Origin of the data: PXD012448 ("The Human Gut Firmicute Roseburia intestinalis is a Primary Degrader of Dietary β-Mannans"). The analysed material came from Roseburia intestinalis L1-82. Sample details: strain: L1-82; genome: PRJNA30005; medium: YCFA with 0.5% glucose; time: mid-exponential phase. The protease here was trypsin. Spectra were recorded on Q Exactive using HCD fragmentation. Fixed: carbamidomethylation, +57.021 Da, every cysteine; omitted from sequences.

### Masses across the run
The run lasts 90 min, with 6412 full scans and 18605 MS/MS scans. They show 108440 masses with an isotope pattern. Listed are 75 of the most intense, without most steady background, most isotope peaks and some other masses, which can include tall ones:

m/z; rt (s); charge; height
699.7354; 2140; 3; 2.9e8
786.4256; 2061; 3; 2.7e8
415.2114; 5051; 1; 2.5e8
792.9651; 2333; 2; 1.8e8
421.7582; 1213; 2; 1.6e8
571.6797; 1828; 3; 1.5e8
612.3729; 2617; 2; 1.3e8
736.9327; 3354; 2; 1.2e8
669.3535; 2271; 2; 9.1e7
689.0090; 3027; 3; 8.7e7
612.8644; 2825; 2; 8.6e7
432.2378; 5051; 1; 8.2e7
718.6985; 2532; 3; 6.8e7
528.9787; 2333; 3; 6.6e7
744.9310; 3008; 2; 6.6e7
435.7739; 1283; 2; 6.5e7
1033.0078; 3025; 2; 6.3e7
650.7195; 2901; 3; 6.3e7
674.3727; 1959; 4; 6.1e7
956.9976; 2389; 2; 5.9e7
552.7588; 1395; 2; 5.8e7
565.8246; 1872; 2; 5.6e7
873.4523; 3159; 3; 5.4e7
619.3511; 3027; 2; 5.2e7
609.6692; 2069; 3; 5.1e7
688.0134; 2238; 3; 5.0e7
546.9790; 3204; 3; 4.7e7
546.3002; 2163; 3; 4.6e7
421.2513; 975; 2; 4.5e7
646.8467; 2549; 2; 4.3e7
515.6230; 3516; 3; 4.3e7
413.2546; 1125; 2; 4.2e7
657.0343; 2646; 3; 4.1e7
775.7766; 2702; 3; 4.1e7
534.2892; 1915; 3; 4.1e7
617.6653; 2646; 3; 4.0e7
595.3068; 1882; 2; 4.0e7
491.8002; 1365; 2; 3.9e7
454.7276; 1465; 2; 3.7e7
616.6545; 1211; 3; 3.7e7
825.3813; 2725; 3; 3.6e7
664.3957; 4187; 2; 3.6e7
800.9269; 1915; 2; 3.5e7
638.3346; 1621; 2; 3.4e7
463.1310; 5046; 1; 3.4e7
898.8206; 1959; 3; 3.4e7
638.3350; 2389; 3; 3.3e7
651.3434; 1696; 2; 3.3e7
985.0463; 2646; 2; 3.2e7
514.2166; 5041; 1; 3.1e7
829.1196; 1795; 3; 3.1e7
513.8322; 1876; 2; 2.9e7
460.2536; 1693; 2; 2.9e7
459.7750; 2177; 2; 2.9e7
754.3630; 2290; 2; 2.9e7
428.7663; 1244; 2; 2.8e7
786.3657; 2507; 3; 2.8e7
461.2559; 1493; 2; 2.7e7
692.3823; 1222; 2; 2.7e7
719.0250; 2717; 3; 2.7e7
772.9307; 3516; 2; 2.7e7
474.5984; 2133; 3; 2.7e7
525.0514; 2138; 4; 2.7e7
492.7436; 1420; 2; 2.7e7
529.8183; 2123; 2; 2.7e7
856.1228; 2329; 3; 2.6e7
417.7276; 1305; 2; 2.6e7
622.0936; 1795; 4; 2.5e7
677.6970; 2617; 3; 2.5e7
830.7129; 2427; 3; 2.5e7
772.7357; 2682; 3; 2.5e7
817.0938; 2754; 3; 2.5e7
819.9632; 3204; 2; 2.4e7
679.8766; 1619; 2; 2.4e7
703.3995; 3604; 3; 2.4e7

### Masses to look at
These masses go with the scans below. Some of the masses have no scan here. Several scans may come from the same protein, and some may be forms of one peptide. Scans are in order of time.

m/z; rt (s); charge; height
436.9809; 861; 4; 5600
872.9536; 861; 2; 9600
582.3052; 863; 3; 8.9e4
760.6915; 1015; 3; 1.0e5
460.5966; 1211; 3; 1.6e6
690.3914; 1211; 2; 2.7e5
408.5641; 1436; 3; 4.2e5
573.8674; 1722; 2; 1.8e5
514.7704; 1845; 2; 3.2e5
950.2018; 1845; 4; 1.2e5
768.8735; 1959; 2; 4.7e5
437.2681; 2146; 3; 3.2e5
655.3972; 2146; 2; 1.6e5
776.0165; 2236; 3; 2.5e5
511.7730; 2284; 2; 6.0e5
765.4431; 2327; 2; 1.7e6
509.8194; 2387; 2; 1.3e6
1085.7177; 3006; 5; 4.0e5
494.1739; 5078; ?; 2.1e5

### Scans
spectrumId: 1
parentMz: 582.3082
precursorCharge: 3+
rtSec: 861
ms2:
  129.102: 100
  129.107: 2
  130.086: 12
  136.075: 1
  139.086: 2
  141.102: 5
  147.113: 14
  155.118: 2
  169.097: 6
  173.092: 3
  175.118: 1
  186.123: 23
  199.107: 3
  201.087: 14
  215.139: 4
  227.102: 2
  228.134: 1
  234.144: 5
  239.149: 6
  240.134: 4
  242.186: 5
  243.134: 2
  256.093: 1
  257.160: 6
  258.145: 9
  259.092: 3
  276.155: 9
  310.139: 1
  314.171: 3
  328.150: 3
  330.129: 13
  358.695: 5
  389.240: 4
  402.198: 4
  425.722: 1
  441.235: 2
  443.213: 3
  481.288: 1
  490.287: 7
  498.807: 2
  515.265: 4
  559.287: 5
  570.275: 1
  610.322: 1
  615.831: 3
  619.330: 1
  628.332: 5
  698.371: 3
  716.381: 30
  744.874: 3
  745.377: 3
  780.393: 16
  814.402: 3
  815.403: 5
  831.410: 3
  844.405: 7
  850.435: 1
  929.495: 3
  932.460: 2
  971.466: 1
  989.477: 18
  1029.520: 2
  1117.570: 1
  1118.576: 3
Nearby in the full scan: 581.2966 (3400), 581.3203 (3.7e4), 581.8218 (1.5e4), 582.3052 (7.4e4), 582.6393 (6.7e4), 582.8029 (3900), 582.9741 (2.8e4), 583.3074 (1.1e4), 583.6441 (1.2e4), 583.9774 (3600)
Rank 1: GKAEELKGTDPETLEK
Reliability: almost certain, 99%
Ion assignments: 129.10 y1-H2O+, 130.09 y1-NH3+, 147.11 y1+, 169.10 b2-NH3+, 173.09 internal-AE-CO, 186.12 b2+, 199.11 internal-PE-CO, 201.09 internal-AE, 215.14 internal-TL, 227.10 internal-PE, 239.15 b3-H2O+, 240.13 b3-NH3+, 242.19 internal-LK, 243.13 internal-EL, 257.16 b3+, 258.15 y2-H2O+, 259.09 internal-EE, 276.16 y2+, 310.14 internal-PET-H2O, 328.15 internal-PET, 330.13 internal-AEE, 358.70 y6++, 389.24 y3+, 402.20 internal-KGTD, 441.24 internal-PETL, 443.21 internal-AEEL, 490.29 y4+, 515.27 b10++, 559.29 y10++, 570.28 internal-PETLE, 610.32 b6-H2O+, 615.83 y11++, 619.33 y5+, 628.33 b6+, 698.37 y6-H2O+, 716.38 y6+, 744.87 y13++, 745.38 y13++ iso1, 780.39 y14++, 831.41 y7+, 932.46 y8+, 971.47 y9-H2O+, 989.48 y9+, 1029.52 b10+, 1117.57 y10+

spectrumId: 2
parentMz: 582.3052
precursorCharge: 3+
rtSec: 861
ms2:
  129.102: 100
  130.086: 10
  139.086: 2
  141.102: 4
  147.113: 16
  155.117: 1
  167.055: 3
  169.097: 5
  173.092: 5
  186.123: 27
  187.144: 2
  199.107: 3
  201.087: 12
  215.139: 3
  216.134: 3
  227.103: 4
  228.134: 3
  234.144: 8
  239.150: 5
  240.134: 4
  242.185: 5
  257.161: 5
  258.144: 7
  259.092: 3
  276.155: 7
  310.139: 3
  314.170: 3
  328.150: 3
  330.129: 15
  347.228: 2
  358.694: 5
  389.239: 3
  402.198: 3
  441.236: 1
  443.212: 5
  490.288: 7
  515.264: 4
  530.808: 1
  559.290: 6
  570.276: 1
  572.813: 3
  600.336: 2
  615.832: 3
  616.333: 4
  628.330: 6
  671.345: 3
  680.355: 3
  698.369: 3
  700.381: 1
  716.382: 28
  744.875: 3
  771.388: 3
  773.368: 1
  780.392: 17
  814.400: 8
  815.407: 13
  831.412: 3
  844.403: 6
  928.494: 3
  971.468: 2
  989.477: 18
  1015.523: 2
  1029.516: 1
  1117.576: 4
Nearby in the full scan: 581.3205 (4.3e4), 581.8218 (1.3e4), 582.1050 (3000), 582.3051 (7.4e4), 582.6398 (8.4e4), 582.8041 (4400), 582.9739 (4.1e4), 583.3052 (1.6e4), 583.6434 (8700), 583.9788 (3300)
Same precursor as scan 1 and at about the same time. Shared peaks include that scan's y6++, y7+, y9+, y10+, y10++, y11++, y13++ and y14++.
Rank 1: GKAEELKGTDPETLEK
Reliability: almost certain, 99%
Ion assignments: 129.10 y1-H2O+, 130.09 y1-NH3+, 147.11 y1+, 169.10 b2-NH3+, 173.09 internal-AE-CO, 186.12 b2+, 187.14 internal-TL-CO, 199.11 internal-PE-CO, 201.09 internal-AE, 215.14 internal-TL, 227.10 internal-PE, 239.15 b3-H2O+, 240.13 b3-NH3+, 242.19 internal-LK, 257.16 b3+, 258.14 y2-H2O+, 259.09 internal-EE, 276.16 y2+, 310.14 internal-PET-H2O, 328.15 internal-PET, 330.13 internal-AEE, 358.69 y6++, 389.24 y3+, 402.20 internal-KGTD, 441.24 internal-PETL, 443.21 internal-AEEL, 490.29 y4+, 515.26 b10++, 559.29 y10++, 570.28 internal-PETLE, 600.34 a6+, 615.83 y11++, 628.33 b6+, 671.35 y12-H2O++, 680.36 y12++, 698.37 y6-H2O+, 716.38 y6+, 744.88 y13++, 771.39 y14-H2O++, 780.39 y14++, 831.41 y7+, 971.47 y9-H2O+, 989.48 y9+, 1029.52 b10+, 1117.58 y10+

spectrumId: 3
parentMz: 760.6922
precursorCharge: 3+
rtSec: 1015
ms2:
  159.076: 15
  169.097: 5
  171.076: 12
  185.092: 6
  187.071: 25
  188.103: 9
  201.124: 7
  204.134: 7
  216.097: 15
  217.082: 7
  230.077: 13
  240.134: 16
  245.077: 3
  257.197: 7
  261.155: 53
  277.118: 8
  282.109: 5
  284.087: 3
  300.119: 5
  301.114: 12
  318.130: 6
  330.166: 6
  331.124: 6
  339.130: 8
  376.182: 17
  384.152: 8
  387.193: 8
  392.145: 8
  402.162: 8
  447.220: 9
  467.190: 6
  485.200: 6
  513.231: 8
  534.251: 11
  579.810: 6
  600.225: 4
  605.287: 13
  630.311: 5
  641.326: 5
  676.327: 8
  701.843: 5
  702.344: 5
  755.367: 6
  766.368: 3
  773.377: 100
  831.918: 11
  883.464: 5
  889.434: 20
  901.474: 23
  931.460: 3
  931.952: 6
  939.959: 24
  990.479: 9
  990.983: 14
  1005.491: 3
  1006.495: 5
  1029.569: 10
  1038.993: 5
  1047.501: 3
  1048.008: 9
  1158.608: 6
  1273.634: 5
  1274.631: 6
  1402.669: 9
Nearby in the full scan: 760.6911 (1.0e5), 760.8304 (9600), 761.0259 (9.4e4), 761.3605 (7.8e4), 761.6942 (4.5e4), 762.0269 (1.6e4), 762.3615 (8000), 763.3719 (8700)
Rank 1: ADNTTDLFEDEKKPAASADGGK
Reliability: almost certain, 99%
Ion assignments: 159.08 a2+, 169.10 internal-PA, 187.07 b2+, 188.10 internal-NT-CO, 204.13 y2+, 216.10 internal-NT, 217.08 internal-TD, 230.08 internal-DN, 240.13 internal-PAA, 245.08 internal-ED, 257.20 internal-KK, 261.16 y3+, 277.12 internal-FE, 284.09 b3-NH3+, 300.12 internal-TTD-H2O, 301.11 b3+, 318.13 internal-TTD, 330.17 internal-TDL, 331.12 internal-DNT, 376.18 y4+, 384.15 b4-H2O+, 387.19 y9++, 392.15 internal-FED, 402.16 b4+, 447.22 y5+, 485.20 b5-H2O+, 513.23 internal-PAASAD, 534.25 y6+, 579.81 y12++, 600.23 b6-H2O+, 605.29 y7+, 676.33 y8+, 701.84 y14++, 702.34 y14++ iso1, 755.37 y9-H2O+, 766.37 y15-H2O++, 773.38 y9+, 831.92 y16++, 883.46 y10-H2O+, 889.43 y17++, 901.47 y10+, 939.96 y18++, 990.48 y19++, 990.98 y19++ iso1, 1029.57 y11+, 1038.99 y20-NH3++, 1047.50 y20++, 1158.61 y12+, 1273.63 y13+, 1274.63 y13+ iso1, 1402.67 y14+

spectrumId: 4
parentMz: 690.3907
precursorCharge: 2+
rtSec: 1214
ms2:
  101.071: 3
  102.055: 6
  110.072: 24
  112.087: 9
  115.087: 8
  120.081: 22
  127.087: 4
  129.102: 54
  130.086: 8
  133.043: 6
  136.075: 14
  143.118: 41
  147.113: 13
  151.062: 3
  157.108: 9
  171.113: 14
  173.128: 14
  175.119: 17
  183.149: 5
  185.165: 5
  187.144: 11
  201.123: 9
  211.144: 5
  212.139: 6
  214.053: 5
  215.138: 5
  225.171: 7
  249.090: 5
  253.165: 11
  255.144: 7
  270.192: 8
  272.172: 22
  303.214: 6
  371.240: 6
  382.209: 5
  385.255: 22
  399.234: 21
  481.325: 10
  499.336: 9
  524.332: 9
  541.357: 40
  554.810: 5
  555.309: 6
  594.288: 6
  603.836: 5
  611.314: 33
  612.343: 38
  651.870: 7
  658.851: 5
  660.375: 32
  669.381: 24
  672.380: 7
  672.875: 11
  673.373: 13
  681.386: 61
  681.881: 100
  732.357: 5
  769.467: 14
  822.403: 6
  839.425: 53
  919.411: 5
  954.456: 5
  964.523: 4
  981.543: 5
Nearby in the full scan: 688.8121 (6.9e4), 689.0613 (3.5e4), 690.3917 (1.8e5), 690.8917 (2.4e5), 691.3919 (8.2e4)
Rank 1: RLEPDLDLRPR
Reliability: almost certain, 99%
Ion assignments: 102.06 Imm-E, 112.09 Imm-R-NH3, 157.11 y1-H2O+, 175.12 y1+, 253.17 b2-NH3+, 255.14 y2-NH3+, 270.19 b2+, 272.17 y2+, 371.24 a3+, 382.21 b3-NH3+, 399.23 b3+, 524.33 y4-NH3+, 541.36 y4+, 554.81 b9++, 555.31 b9++ iso1, 594.29 b5-NH3+, 611.31 b5+, 612.34 y10++, 681.39 precursor-H2O++, 681.88 precursor-NH3++, 769.47 y6+, 822.40 b7-NH3+, 839.43 b7+, 964.52 y8-NH3+, 981.54 y8+

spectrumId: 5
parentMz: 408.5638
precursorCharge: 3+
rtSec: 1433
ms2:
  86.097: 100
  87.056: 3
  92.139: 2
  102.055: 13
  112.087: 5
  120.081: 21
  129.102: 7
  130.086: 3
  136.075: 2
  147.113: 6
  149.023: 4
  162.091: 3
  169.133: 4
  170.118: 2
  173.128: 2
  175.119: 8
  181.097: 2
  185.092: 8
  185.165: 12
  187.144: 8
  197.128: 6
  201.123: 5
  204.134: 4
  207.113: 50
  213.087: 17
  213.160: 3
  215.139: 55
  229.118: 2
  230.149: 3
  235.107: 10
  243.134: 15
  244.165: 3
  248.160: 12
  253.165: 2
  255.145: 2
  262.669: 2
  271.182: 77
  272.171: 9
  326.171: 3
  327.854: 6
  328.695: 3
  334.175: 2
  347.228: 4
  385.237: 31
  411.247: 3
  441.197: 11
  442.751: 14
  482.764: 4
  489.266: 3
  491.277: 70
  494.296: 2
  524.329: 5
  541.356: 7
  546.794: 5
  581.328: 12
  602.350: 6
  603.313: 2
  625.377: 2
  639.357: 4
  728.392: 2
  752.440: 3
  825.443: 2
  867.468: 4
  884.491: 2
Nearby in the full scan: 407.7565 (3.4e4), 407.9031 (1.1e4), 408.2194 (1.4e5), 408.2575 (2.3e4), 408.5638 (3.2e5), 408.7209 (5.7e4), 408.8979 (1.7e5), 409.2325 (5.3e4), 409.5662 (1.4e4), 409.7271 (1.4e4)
Compared with scan 4, the neutral mass is about 156.10 Da lighter. Shared peaks include scan 4's y1+, y2+ and y4+. Shifted by that mass: scan 4's b3+ to 243.13 (b2+ here).
Rank 1: LEPDLDLRPR
Reliability: almost certain, 99%
Ion assignments: 86.10 Imm-L/I, 102.06 Imm-E, 112.09 Imm-R-NH3, 175.12 y1+, 185.09 internal-PD-CO, 201.12 internal-DL-CO, 213.09 internal-PD, 215.14 a2+, 229.12 internal-DL, 243.13 b2+, 255.15 y2-NH3+, 262.67 y4-NH3++, 271.18 y4++, 272.17 y2+, 326.17 internal-PDL, 327.85 y8+++, 328.70 y5++, 385.24 y6++, 411.25 y3-NH3+, 441.20 internal-PDLD, 442.75 y7++, 482.76 y8-NH3++, 491.28 y8++, 524.33 y4-NH3+, 541.36 y4+, 546.79 y9-H2O++, 639.36 y5-NH3+, 752.44 y6-NH3+, 867.47 y7-NH3+, 884.49 y7+
Likely also present: SFSFVTK (2+), giving 147.11 y1+, 235.11 b2+, 248.16 y2+, 347.23 y3+, 494.30 y4+, 581.33 y5+, 728.39 y6+

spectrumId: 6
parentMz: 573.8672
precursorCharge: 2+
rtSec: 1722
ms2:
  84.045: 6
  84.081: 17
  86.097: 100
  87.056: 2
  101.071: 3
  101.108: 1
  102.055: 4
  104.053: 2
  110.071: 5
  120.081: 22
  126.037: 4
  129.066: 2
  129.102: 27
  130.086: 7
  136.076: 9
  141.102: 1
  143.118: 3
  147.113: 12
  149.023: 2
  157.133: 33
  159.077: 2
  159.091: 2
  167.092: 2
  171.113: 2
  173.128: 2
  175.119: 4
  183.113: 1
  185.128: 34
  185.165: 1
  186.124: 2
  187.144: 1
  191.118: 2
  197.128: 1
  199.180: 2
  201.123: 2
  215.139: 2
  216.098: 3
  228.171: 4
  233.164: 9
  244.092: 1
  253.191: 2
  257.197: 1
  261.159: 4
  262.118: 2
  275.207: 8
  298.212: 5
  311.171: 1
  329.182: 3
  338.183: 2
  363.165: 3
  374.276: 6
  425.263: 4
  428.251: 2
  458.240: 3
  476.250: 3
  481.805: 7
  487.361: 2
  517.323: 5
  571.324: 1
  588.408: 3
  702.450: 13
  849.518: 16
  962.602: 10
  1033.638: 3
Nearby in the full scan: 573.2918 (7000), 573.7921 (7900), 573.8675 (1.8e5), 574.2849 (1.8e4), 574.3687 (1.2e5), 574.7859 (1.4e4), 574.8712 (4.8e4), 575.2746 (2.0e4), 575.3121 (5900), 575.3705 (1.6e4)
Rank 1: LALFNTIVKK
Reliability: almost certain, 99%
Ion assignments: 84.08 Imm-K-NH3, 86.10 Imm-L/I, 87.06 Imm-N, 101.11 Imm-K, 120.08 Imm-F, 129.10 y1-H2O+, 130.09 y1-NH3+, 147.11 y1+, 157.13 a2+, 185.13 b2+, 187.14 internal-TI-CO, 197.13 internal-TI-H2O, 215.14 internal-TI, 216.10 internal-NT, 228.17 internal-VK, 233.16 internal-LF-CO, 257.20 y2-H2O+, 261.16 internal-LF, 262.12 internal-FN, 275.21 y2+, 298.21 b3+, 311.17 internal-NTI-H2O, 329.18 internal-NTI, 363.17 internal-FNT, 374.28 y3+, 425.26 y7++, 428.25 internal-NTIV, 476.25 internal-LFNT, 481.81 y8++, 487.36 y4+, 517.32 y9++, 588.41 y5+, 702.45 y6+, 849.52 y7+, 962.60 y8+, 1033.64 y9+

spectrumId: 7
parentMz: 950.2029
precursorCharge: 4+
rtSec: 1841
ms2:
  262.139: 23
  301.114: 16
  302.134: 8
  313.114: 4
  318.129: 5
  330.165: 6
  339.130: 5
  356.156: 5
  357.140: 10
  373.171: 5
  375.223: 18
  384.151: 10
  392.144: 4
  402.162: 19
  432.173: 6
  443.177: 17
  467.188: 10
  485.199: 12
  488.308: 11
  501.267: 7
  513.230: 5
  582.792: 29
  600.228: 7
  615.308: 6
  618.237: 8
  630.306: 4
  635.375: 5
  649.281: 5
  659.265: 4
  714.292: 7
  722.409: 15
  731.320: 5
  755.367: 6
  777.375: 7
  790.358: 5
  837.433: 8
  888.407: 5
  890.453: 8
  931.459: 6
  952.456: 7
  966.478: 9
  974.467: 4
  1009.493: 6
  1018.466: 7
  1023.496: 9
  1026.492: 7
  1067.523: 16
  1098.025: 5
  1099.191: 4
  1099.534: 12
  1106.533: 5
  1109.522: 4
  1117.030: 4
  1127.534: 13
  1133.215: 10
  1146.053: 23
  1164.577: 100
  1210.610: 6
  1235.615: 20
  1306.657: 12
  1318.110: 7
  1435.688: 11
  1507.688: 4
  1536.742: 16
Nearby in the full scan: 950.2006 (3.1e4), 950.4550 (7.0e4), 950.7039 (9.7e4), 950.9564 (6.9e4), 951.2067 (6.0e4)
Relative to scan 3, the neutral mass is about 1517.73 Da heavier. Recurring here: scan 3's b3+ and b4+. Shifted by that mass, divided by the ion's charge: scan 3's y9++ to 1146.05 (y23++ here).
Rank 1: ADNTTDLFEDEKKPAASADGGKTEAAPTEDSFLLDK
Reliability: almost certain, 99%
Ion assignments: 262.14 y2+, 301.11 b3+, 302.13 internal-TEA, 318.13 internal-TTD, 330.17 internal-TDL, 373.17 internal-DEK, 375.22 y3+, 384.15 b4-H2O+, 392.14 internal-FED, 402.16 b4+, 432.17 internal-DNTT, 443.18 internal-PTED, 485.20 b5-H2O+, 488.31 y4+, 501.27 internal-DEKK, 513.23 internal-PAASAD, 582.79 y10++, 600.23 b6-H2O+, 618.24 b6+, 635.38 y5+, 714.29 b7-NH3+, 722.41 y6+, 731.32 b7+, 837.43 y7+, 966.48 y8+, 974.47 y19-NH3++, 1026.49 y20++, 1067.52 y9+, 1099.19 y31+++, 1099.53 y31+++ iso1, 1146.05 y23++, 1164.58 y10+, 1235.62 y11+, 1306.66 y12+, 1435.69 y13+, 1507.69 b13+, 1536.74 y14+

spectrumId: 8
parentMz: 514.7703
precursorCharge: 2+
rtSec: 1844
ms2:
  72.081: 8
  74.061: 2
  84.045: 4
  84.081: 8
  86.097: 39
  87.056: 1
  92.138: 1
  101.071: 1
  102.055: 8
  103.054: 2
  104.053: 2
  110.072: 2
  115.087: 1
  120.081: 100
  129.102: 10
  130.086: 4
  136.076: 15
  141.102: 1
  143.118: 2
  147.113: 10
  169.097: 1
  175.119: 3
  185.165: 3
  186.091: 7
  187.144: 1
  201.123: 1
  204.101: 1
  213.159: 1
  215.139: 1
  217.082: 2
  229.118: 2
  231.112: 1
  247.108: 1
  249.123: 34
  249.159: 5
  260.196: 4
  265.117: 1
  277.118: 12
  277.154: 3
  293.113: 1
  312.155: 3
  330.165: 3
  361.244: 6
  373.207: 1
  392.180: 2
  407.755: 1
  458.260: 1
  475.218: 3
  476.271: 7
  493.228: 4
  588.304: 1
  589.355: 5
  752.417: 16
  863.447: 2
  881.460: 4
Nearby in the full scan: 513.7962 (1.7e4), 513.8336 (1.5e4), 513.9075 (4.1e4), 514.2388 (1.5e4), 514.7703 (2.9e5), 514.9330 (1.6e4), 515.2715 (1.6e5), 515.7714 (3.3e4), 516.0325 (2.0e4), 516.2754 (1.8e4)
Rank 1: FEYIDTLK
Reliability: almost certain, 99%
Ion assignments: 74.06 Imm-T, 84.05 Imm-E-H2O, 84.08 Imm-K-NH3, 86.10 Imm-L/I, 102.06 Imm-E, 120.08 Imm-F, 129.10 y1-H2O+, 130.09 y1-NH3+, 136.08 Imm-Y, 147.11 y1+, 187.14 internal-TL-CO, 201.12 internal-ID-CO, 215.14 internal-TL, 217.08 internal-DT, 229.12 internal-ID, 249.12 a2+, 249.16 internal-YI-CO, 260.20 y2+, 265.12 internal-EY-CO, 277.12 b2+, 277.15 internal-YI, 293.11 internal-EY, 312.16 internal-IDT-H2O, 330.17 internal-IDT, 361.24 y3+, 392.18 internal-YID, 458.26 y4-H2O+, 476.27 y4+, 493.23 internal-YIDT, 589.36 y5+, 752.42 y6+, 863.45 y7-H2O+, 881.46 y7+

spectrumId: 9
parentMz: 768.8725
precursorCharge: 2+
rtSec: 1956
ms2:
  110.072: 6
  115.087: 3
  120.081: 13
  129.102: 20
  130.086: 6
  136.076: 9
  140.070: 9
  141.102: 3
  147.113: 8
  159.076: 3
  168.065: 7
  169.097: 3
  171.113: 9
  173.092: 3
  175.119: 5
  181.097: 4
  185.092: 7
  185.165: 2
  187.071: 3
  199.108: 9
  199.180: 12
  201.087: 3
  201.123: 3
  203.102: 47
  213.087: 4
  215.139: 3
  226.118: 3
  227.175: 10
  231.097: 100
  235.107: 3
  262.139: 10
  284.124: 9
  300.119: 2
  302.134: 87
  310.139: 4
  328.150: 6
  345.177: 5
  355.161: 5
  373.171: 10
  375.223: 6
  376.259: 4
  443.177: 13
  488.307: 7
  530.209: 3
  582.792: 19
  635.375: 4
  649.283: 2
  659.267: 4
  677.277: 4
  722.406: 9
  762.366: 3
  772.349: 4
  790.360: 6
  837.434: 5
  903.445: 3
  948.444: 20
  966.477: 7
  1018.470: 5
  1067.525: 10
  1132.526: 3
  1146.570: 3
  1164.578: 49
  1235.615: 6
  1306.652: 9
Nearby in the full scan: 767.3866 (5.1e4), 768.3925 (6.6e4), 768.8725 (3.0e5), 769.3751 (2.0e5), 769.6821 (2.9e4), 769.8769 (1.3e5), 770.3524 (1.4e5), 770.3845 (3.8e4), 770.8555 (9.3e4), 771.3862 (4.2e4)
Compared with scan 7, this peptide measures about 2261.05 Da lighter. The peaks in common include scan 7's y6+, y7+, y8+, y9+, y10+, y10++, y11+ and y12+.
Rank 1: TEAAPTEDSFLLDK
Reliability: almost certain, 99%
Ion assignments: 120.08 Imm-F, 129.10 y1-H2O+, 130.09 y1-NH3+, 141.10 internal-AP-CO, 147.11 y1+, 169.10 internal-AP, 171.11 internal-PT-CO, 173.09 internal-EA-CO, 181.10 internal-PT-H2O, 199.11 internal-PT, 199.18 internal-LL-CO, 201.09 internal-EA, 203.10 a2+, 213.09 b2-H2O+, 227.18 internal-LL, 231.10 b2+, 235.11 internal-SF, 262.14 y2+, 284.12 b3-H2O+, 302.13 b3+, 310.14 internal-PTE-H2O, 328.15 internal-PTE, 345.18 a4+, 355.16 b4-H2O+, 373.17 b4+, 375.22 y3+, 443.18 internal-PTED, 488.31 y4+, 530.21 internal-PTEDS, 582.79 y10++, 635.38 y5+, 677.28 internal-PTEDSF, 722.41 y6+, 837.43 y7+, 966.48 y8+, 1067.53 y9+, 1146.57 y10-H2O+, 1164.58 y10+, 1235.62 y11+, 1306.65 y12+

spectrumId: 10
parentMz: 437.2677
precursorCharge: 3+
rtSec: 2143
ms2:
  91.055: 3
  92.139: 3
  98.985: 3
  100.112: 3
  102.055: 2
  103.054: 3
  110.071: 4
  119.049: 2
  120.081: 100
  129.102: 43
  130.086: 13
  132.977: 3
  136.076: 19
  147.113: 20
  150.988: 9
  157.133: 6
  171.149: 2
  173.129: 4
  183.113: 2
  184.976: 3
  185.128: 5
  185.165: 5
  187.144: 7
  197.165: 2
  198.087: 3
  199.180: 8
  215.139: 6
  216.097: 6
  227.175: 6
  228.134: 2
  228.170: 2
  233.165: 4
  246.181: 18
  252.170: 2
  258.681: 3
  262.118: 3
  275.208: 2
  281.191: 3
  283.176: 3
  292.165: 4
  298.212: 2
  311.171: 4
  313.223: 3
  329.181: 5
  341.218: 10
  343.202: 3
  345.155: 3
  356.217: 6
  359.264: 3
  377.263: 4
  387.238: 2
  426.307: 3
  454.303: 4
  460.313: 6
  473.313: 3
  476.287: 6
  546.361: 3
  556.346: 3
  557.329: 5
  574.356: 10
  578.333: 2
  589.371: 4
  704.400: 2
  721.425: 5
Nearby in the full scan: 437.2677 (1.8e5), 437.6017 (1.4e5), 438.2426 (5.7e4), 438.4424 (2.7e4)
Rank 1: YKLALFNTIVK
Reliability: almost certain, 99%
Ion assignments: 120.08 Imm-F, 129.10 y1-H2O+, 130.09 y1-NH3+, 136.08 Imm-Y, 147.11 y1+, 157.13 internal-LA-CO, 185.13 internal-LA, 187.14 internal-TI-CO, 198.09 internal-NT-H2O, 215.14 internal-TI, 216.10 internal-NT, 228.17 y2-H2O+, 246.18 y2+, 262.12 internal-FN, 292.17 b2+, 298.21 internal-LAL, 311.17 internal-NTI-H2O, 313.22 internal-KLA, 329.18 internal-NTI, 359.26 y3+, 387.24 b3-H2O+, 426.31 internal-KLAL, 460.31 y4+, 476.29 b4+, 556.35 y5-H2O+, 557.33 y5-NH3+, 574.36 y5+, 589.37 b5+, 704.40 y6-NH3+, 721.43 y6+

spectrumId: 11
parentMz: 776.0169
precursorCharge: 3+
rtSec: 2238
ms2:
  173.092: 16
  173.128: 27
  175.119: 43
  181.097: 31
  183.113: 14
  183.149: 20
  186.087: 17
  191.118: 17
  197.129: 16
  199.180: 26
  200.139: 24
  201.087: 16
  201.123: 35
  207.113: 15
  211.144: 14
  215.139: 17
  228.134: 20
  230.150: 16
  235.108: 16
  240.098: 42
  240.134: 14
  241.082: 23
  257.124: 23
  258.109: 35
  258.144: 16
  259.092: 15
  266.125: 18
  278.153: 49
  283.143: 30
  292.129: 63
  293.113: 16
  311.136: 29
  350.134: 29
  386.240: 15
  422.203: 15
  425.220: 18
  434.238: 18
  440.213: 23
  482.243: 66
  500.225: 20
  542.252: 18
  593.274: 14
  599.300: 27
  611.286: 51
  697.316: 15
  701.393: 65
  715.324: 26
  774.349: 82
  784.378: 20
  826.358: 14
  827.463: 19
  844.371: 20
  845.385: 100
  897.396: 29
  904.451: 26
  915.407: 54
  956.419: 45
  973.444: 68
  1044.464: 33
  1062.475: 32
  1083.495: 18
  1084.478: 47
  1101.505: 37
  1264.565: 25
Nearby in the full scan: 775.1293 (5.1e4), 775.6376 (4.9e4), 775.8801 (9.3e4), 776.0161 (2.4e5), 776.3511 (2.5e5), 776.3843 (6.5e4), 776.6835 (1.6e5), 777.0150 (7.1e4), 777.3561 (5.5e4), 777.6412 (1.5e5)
Rank 1: EAKEQEEAFYQQAYEGFMK
Reliability: almost certain, 99%
Ion assignments: 173.09 a2+, 200.14 internal-AK, 201.09 b2+, 207.11 internal-AY-CO, 230.15 internal-KE-CO, 235.11 internal-AY, 240.10 internal-EQ-H2O, 240.13 internal-KE-H2O, 241.08 internal-EE-H2O, 257.12 internal-QQ, 258.11 internal-EQ, 258.14 internal-KE, 259.09 internal-EE, 278.15 y2+, 292.13 internal-YQ, 293.11 internal-YE, 350.13 internal-YEG, 425.22 y3+, 440.21 b4-H2O+, 482.24 y4+, 542.25 y9-H2O++, 593.27 y5-H2O+, 611.29 y5+, 697.32 b6-H2O+, 715.32 b6+, 774.35 y6+, 826.36 b7-H2O+, 844.37 b7+, 845.39 y7+, 897.40 b8-H2O+, 915.41 b8+, 956.42 y8-NH3+, 973.44 y8+, 1044.46 b9-H2O+, 1062.48 b9+, 1083.50 y9-H2O+, 1084.48 y9-NH3+, 1101.51 y9+, 1264.57 y10+

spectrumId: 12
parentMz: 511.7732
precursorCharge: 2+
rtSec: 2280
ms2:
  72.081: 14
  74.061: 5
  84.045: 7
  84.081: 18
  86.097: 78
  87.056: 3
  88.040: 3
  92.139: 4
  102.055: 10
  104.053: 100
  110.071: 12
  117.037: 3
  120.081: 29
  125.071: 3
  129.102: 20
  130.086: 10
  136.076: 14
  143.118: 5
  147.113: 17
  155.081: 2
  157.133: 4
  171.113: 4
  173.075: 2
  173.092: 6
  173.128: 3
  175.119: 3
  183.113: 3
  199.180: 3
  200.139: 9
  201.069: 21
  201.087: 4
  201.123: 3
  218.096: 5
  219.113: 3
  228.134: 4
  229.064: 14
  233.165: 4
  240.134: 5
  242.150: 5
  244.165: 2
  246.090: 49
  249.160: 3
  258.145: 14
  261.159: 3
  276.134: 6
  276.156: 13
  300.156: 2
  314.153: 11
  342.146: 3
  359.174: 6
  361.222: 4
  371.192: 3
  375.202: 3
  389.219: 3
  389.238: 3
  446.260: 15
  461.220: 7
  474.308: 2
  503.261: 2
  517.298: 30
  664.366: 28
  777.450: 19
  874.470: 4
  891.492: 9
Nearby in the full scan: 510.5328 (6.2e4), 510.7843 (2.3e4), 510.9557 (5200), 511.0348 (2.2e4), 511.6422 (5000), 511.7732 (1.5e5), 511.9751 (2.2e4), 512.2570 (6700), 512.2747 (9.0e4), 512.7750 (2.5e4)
Rank 1: MNLFAGLEK
Reliability: almost certain, 99%
Ion assignments: 84.05 Imm-E-H2O, 84.08 Imm-K-NH3, 86.10 Imm-L/I, 87.06 Imm-N, 102.06 Imm-E, 104.05 Imm-M, 120.08 Imm-F, 129.10 y1-H2O+, 130.09 y1-NH3+, 143.12 internal-GL-CO, 147.11 y1+, 171.11 internal-GL, 200.14 internal-NL-CO, 218.10 a2+, 219.11 internal-FA, 228.13 internal-NL, 229.06 b2-NH3+, 233.17 internal-LF-CO, 242.15 internal-AGL, 246.09 b2+, 258.15 y2-H2O+, 261.16 internal-LF, 276.13 internal-FAG, 276.16 y2+, 300.16 internal-GLE, 342.15 b3-NH3+, 359.17 b3+, 371.19 internal-AGLE, 375.20 internal-NLF, 389.22 internal-LFAG, 389.24 y3+, 446.26 y4+, 503.26 precursor-NH3++, 517.30 y5+, 664.37 y6+, 777.45 y7+, 874.47 y8-NH3+, 891.49 y8+

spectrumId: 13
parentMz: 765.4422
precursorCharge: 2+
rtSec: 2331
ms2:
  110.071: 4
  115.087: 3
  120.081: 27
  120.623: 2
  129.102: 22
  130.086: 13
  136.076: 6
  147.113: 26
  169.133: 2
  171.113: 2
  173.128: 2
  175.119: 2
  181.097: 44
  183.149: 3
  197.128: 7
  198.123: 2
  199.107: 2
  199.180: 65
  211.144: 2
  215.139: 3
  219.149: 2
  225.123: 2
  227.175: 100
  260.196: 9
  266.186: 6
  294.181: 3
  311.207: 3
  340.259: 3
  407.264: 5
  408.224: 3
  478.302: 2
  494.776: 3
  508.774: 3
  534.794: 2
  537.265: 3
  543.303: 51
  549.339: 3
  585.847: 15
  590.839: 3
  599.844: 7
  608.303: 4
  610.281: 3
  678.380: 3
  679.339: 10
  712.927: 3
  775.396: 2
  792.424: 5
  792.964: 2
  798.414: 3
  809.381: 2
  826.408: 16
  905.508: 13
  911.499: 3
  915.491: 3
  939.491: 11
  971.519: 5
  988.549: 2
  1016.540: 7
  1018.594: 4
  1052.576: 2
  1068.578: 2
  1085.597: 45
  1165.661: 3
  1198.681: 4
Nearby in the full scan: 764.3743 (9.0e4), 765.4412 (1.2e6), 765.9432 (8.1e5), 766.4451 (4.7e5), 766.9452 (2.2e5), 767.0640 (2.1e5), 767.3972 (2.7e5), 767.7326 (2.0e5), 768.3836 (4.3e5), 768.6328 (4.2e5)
Rank 1: unknown

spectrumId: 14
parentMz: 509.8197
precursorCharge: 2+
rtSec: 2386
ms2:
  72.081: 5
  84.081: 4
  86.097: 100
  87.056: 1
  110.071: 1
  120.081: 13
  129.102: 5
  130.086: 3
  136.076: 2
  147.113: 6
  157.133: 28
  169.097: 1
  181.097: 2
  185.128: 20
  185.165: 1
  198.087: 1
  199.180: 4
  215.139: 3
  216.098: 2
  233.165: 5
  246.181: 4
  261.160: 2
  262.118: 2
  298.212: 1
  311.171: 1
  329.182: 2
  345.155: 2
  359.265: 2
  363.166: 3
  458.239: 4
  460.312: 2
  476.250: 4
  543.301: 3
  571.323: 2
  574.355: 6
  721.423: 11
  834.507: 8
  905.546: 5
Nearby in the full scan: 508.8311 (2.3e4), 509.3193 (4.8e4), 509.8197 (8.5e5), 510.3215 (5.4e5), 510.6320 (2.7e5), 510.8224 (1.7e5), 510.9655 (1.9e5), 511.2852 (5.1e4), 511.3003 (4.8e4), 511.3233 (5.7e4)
Relative to scan 6, this peptide measures about 128.10 Da lighter. The peaks in common include scan 6's b2+, b3+ and y1+. Shifted by that mass: that scan's y3+ to 246.18 (y2+ here), y4+ to 359.27 (y3+ here), y5+ to 460.31 (y4+ here), y6+ to 574.36 (y5+ here), y7+ to 721.42 (y6+ here).
Rank 1: LALFNTIVK
Reliability: almost certain, 99%
Ion assignments: 72.08 Imm-V, 84.08 Imm-K-NH3, 86.10 Imm-L/I, 87.06 Imm-N, 120.08 Imm-F, 129.10 y1-H2O+, 130.09 y1-NH3+, 147.11 y1+, 157.13 a2+, 185.13 b2+, 198.09 internal-NT-H2O, 215.14 internal-TI, 216.10 internal-NT, 233.17 internal-LF-CO, 246.18 y2+, 261.16 internal-LF, 262.12 internal-FN, 298.21 b3+, 311.17 internal-NTI-H2O, 329.18 internal-NTI, 345.16 internal-FNT-H2O, 359.27 y3+, 363.17 internal-FNT, 460.31 y4+, 476.25 internal-LFNT, 574.36 y5+, 721.42 y6+, 834.51 y7+, 905.55 y8+

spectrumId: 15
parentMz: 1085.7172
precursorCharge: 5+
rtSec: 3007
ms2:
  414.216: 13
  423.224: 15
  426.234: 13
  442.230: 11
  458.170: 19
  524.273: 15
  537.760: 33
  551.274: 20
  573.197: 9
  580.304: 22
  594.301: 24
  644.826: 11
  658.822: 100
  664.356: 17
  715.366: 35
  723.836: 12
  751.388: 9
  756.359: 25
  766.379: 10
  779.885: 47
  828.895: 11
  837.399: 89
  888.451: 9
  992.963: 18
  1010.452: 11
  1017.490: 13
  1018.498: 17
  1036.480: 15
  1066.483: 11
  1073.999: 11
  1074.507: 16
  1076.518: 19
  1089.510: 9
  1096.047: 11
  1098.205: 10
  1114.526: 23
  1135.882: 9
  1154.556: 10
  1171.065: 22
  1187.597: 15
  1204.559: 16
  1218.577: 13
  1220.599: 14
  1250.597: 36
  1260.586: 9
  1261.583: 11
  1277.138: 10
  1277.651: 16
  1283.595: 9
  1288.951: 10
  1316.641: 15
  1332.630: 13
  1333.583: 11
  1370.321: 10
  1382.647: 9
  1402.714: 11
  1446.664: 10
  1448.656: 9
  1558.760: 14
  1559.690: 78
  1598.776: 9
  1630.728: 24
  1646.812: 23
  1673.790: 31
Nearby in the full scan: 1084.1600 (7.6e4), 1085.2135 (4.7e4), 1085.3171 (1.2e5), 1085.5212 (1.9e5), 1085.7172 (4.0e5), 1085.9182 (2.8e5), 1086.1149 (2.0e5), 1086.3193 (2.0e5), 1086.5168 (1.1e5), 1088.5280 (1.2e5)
Rank 1: no peptide assigned

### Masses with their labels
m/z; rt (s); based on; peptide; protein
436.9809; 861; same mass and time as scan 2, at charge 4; GKAEELKGTDPETLEK; DUF2225 domain-containing protein (C7GGI5)
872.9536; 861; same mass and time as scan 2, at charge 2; GKAEELKGTDPETLEK; DUF2225 domain-containing protein (C7GGI5)
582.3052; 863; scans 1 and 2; GKAEELKGTDPETLEK; DUF2225 domain-containing protein (C7GGI5)
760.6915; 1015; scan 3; ADNTTDLFEDEKKPAASADGGK; DUF2225 domain-containing protein (C7GGI5)
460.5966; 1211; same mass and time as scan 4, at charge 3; RLEPDLDLRPR; DUF2225 domain-containing protein (C7GGI5)
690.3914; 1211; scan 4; RLEPDLDLRPR; DUF2225 domain-containing protein (C7GGI5)
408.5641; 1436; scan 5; LEPDLDLRPR; DUF2225 domain-containing protein (C7GGI5)
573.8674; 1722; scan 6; LALFNTIVKK; DUF2225 domain-containing protein (C7GGI5)
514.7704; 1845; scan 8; FEYIDTLK; DUF2225 domain-containing protein (C7GGI5)
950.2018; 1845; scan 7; ADNTTDLFEDEKKPAASADGGKTEAAPTEDSFLLDK; DUF2225 domain-containing protein (C7GGI5)
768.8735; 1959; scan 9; TEAAPTEDSFLLDK; DUF2225 domain-containing protein (C7GGI5)
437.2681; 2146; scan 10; YKLALFNTIVK; DUF2225 domain-containing protein (C7GGI5)
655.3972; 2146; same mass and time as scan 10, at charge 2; YKLALFNTIVK; DUF2225 domain-containing protein (C7GGI5)
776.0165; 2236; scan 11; EAKEQEEAFYQQAYEGFMK; DUF2225 domain-containing protein (C7GGI5)
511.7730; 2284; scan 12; MNLFAGLEK; DUF2225 domain-containing protein (C7GGI5)
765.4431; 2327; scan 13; no label; -
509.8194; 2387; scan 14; LALFNTIVK; DUF2225 domain-containing protein (C7GGI5)
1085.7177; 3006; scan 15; no label; -
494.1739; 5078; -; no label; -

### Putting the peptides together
- Scans 1, 2, 3, 4, 5, 6, 7, 8, 9, 10, 11, 12 and 14: 12 peptides of DUF2225 domain-containing protein (RIL182_02824, C7GGI5). These scans cover residues 1-9, 14-49, 72-90, 147-158, 177-192 and 195-213 of its 283 residues.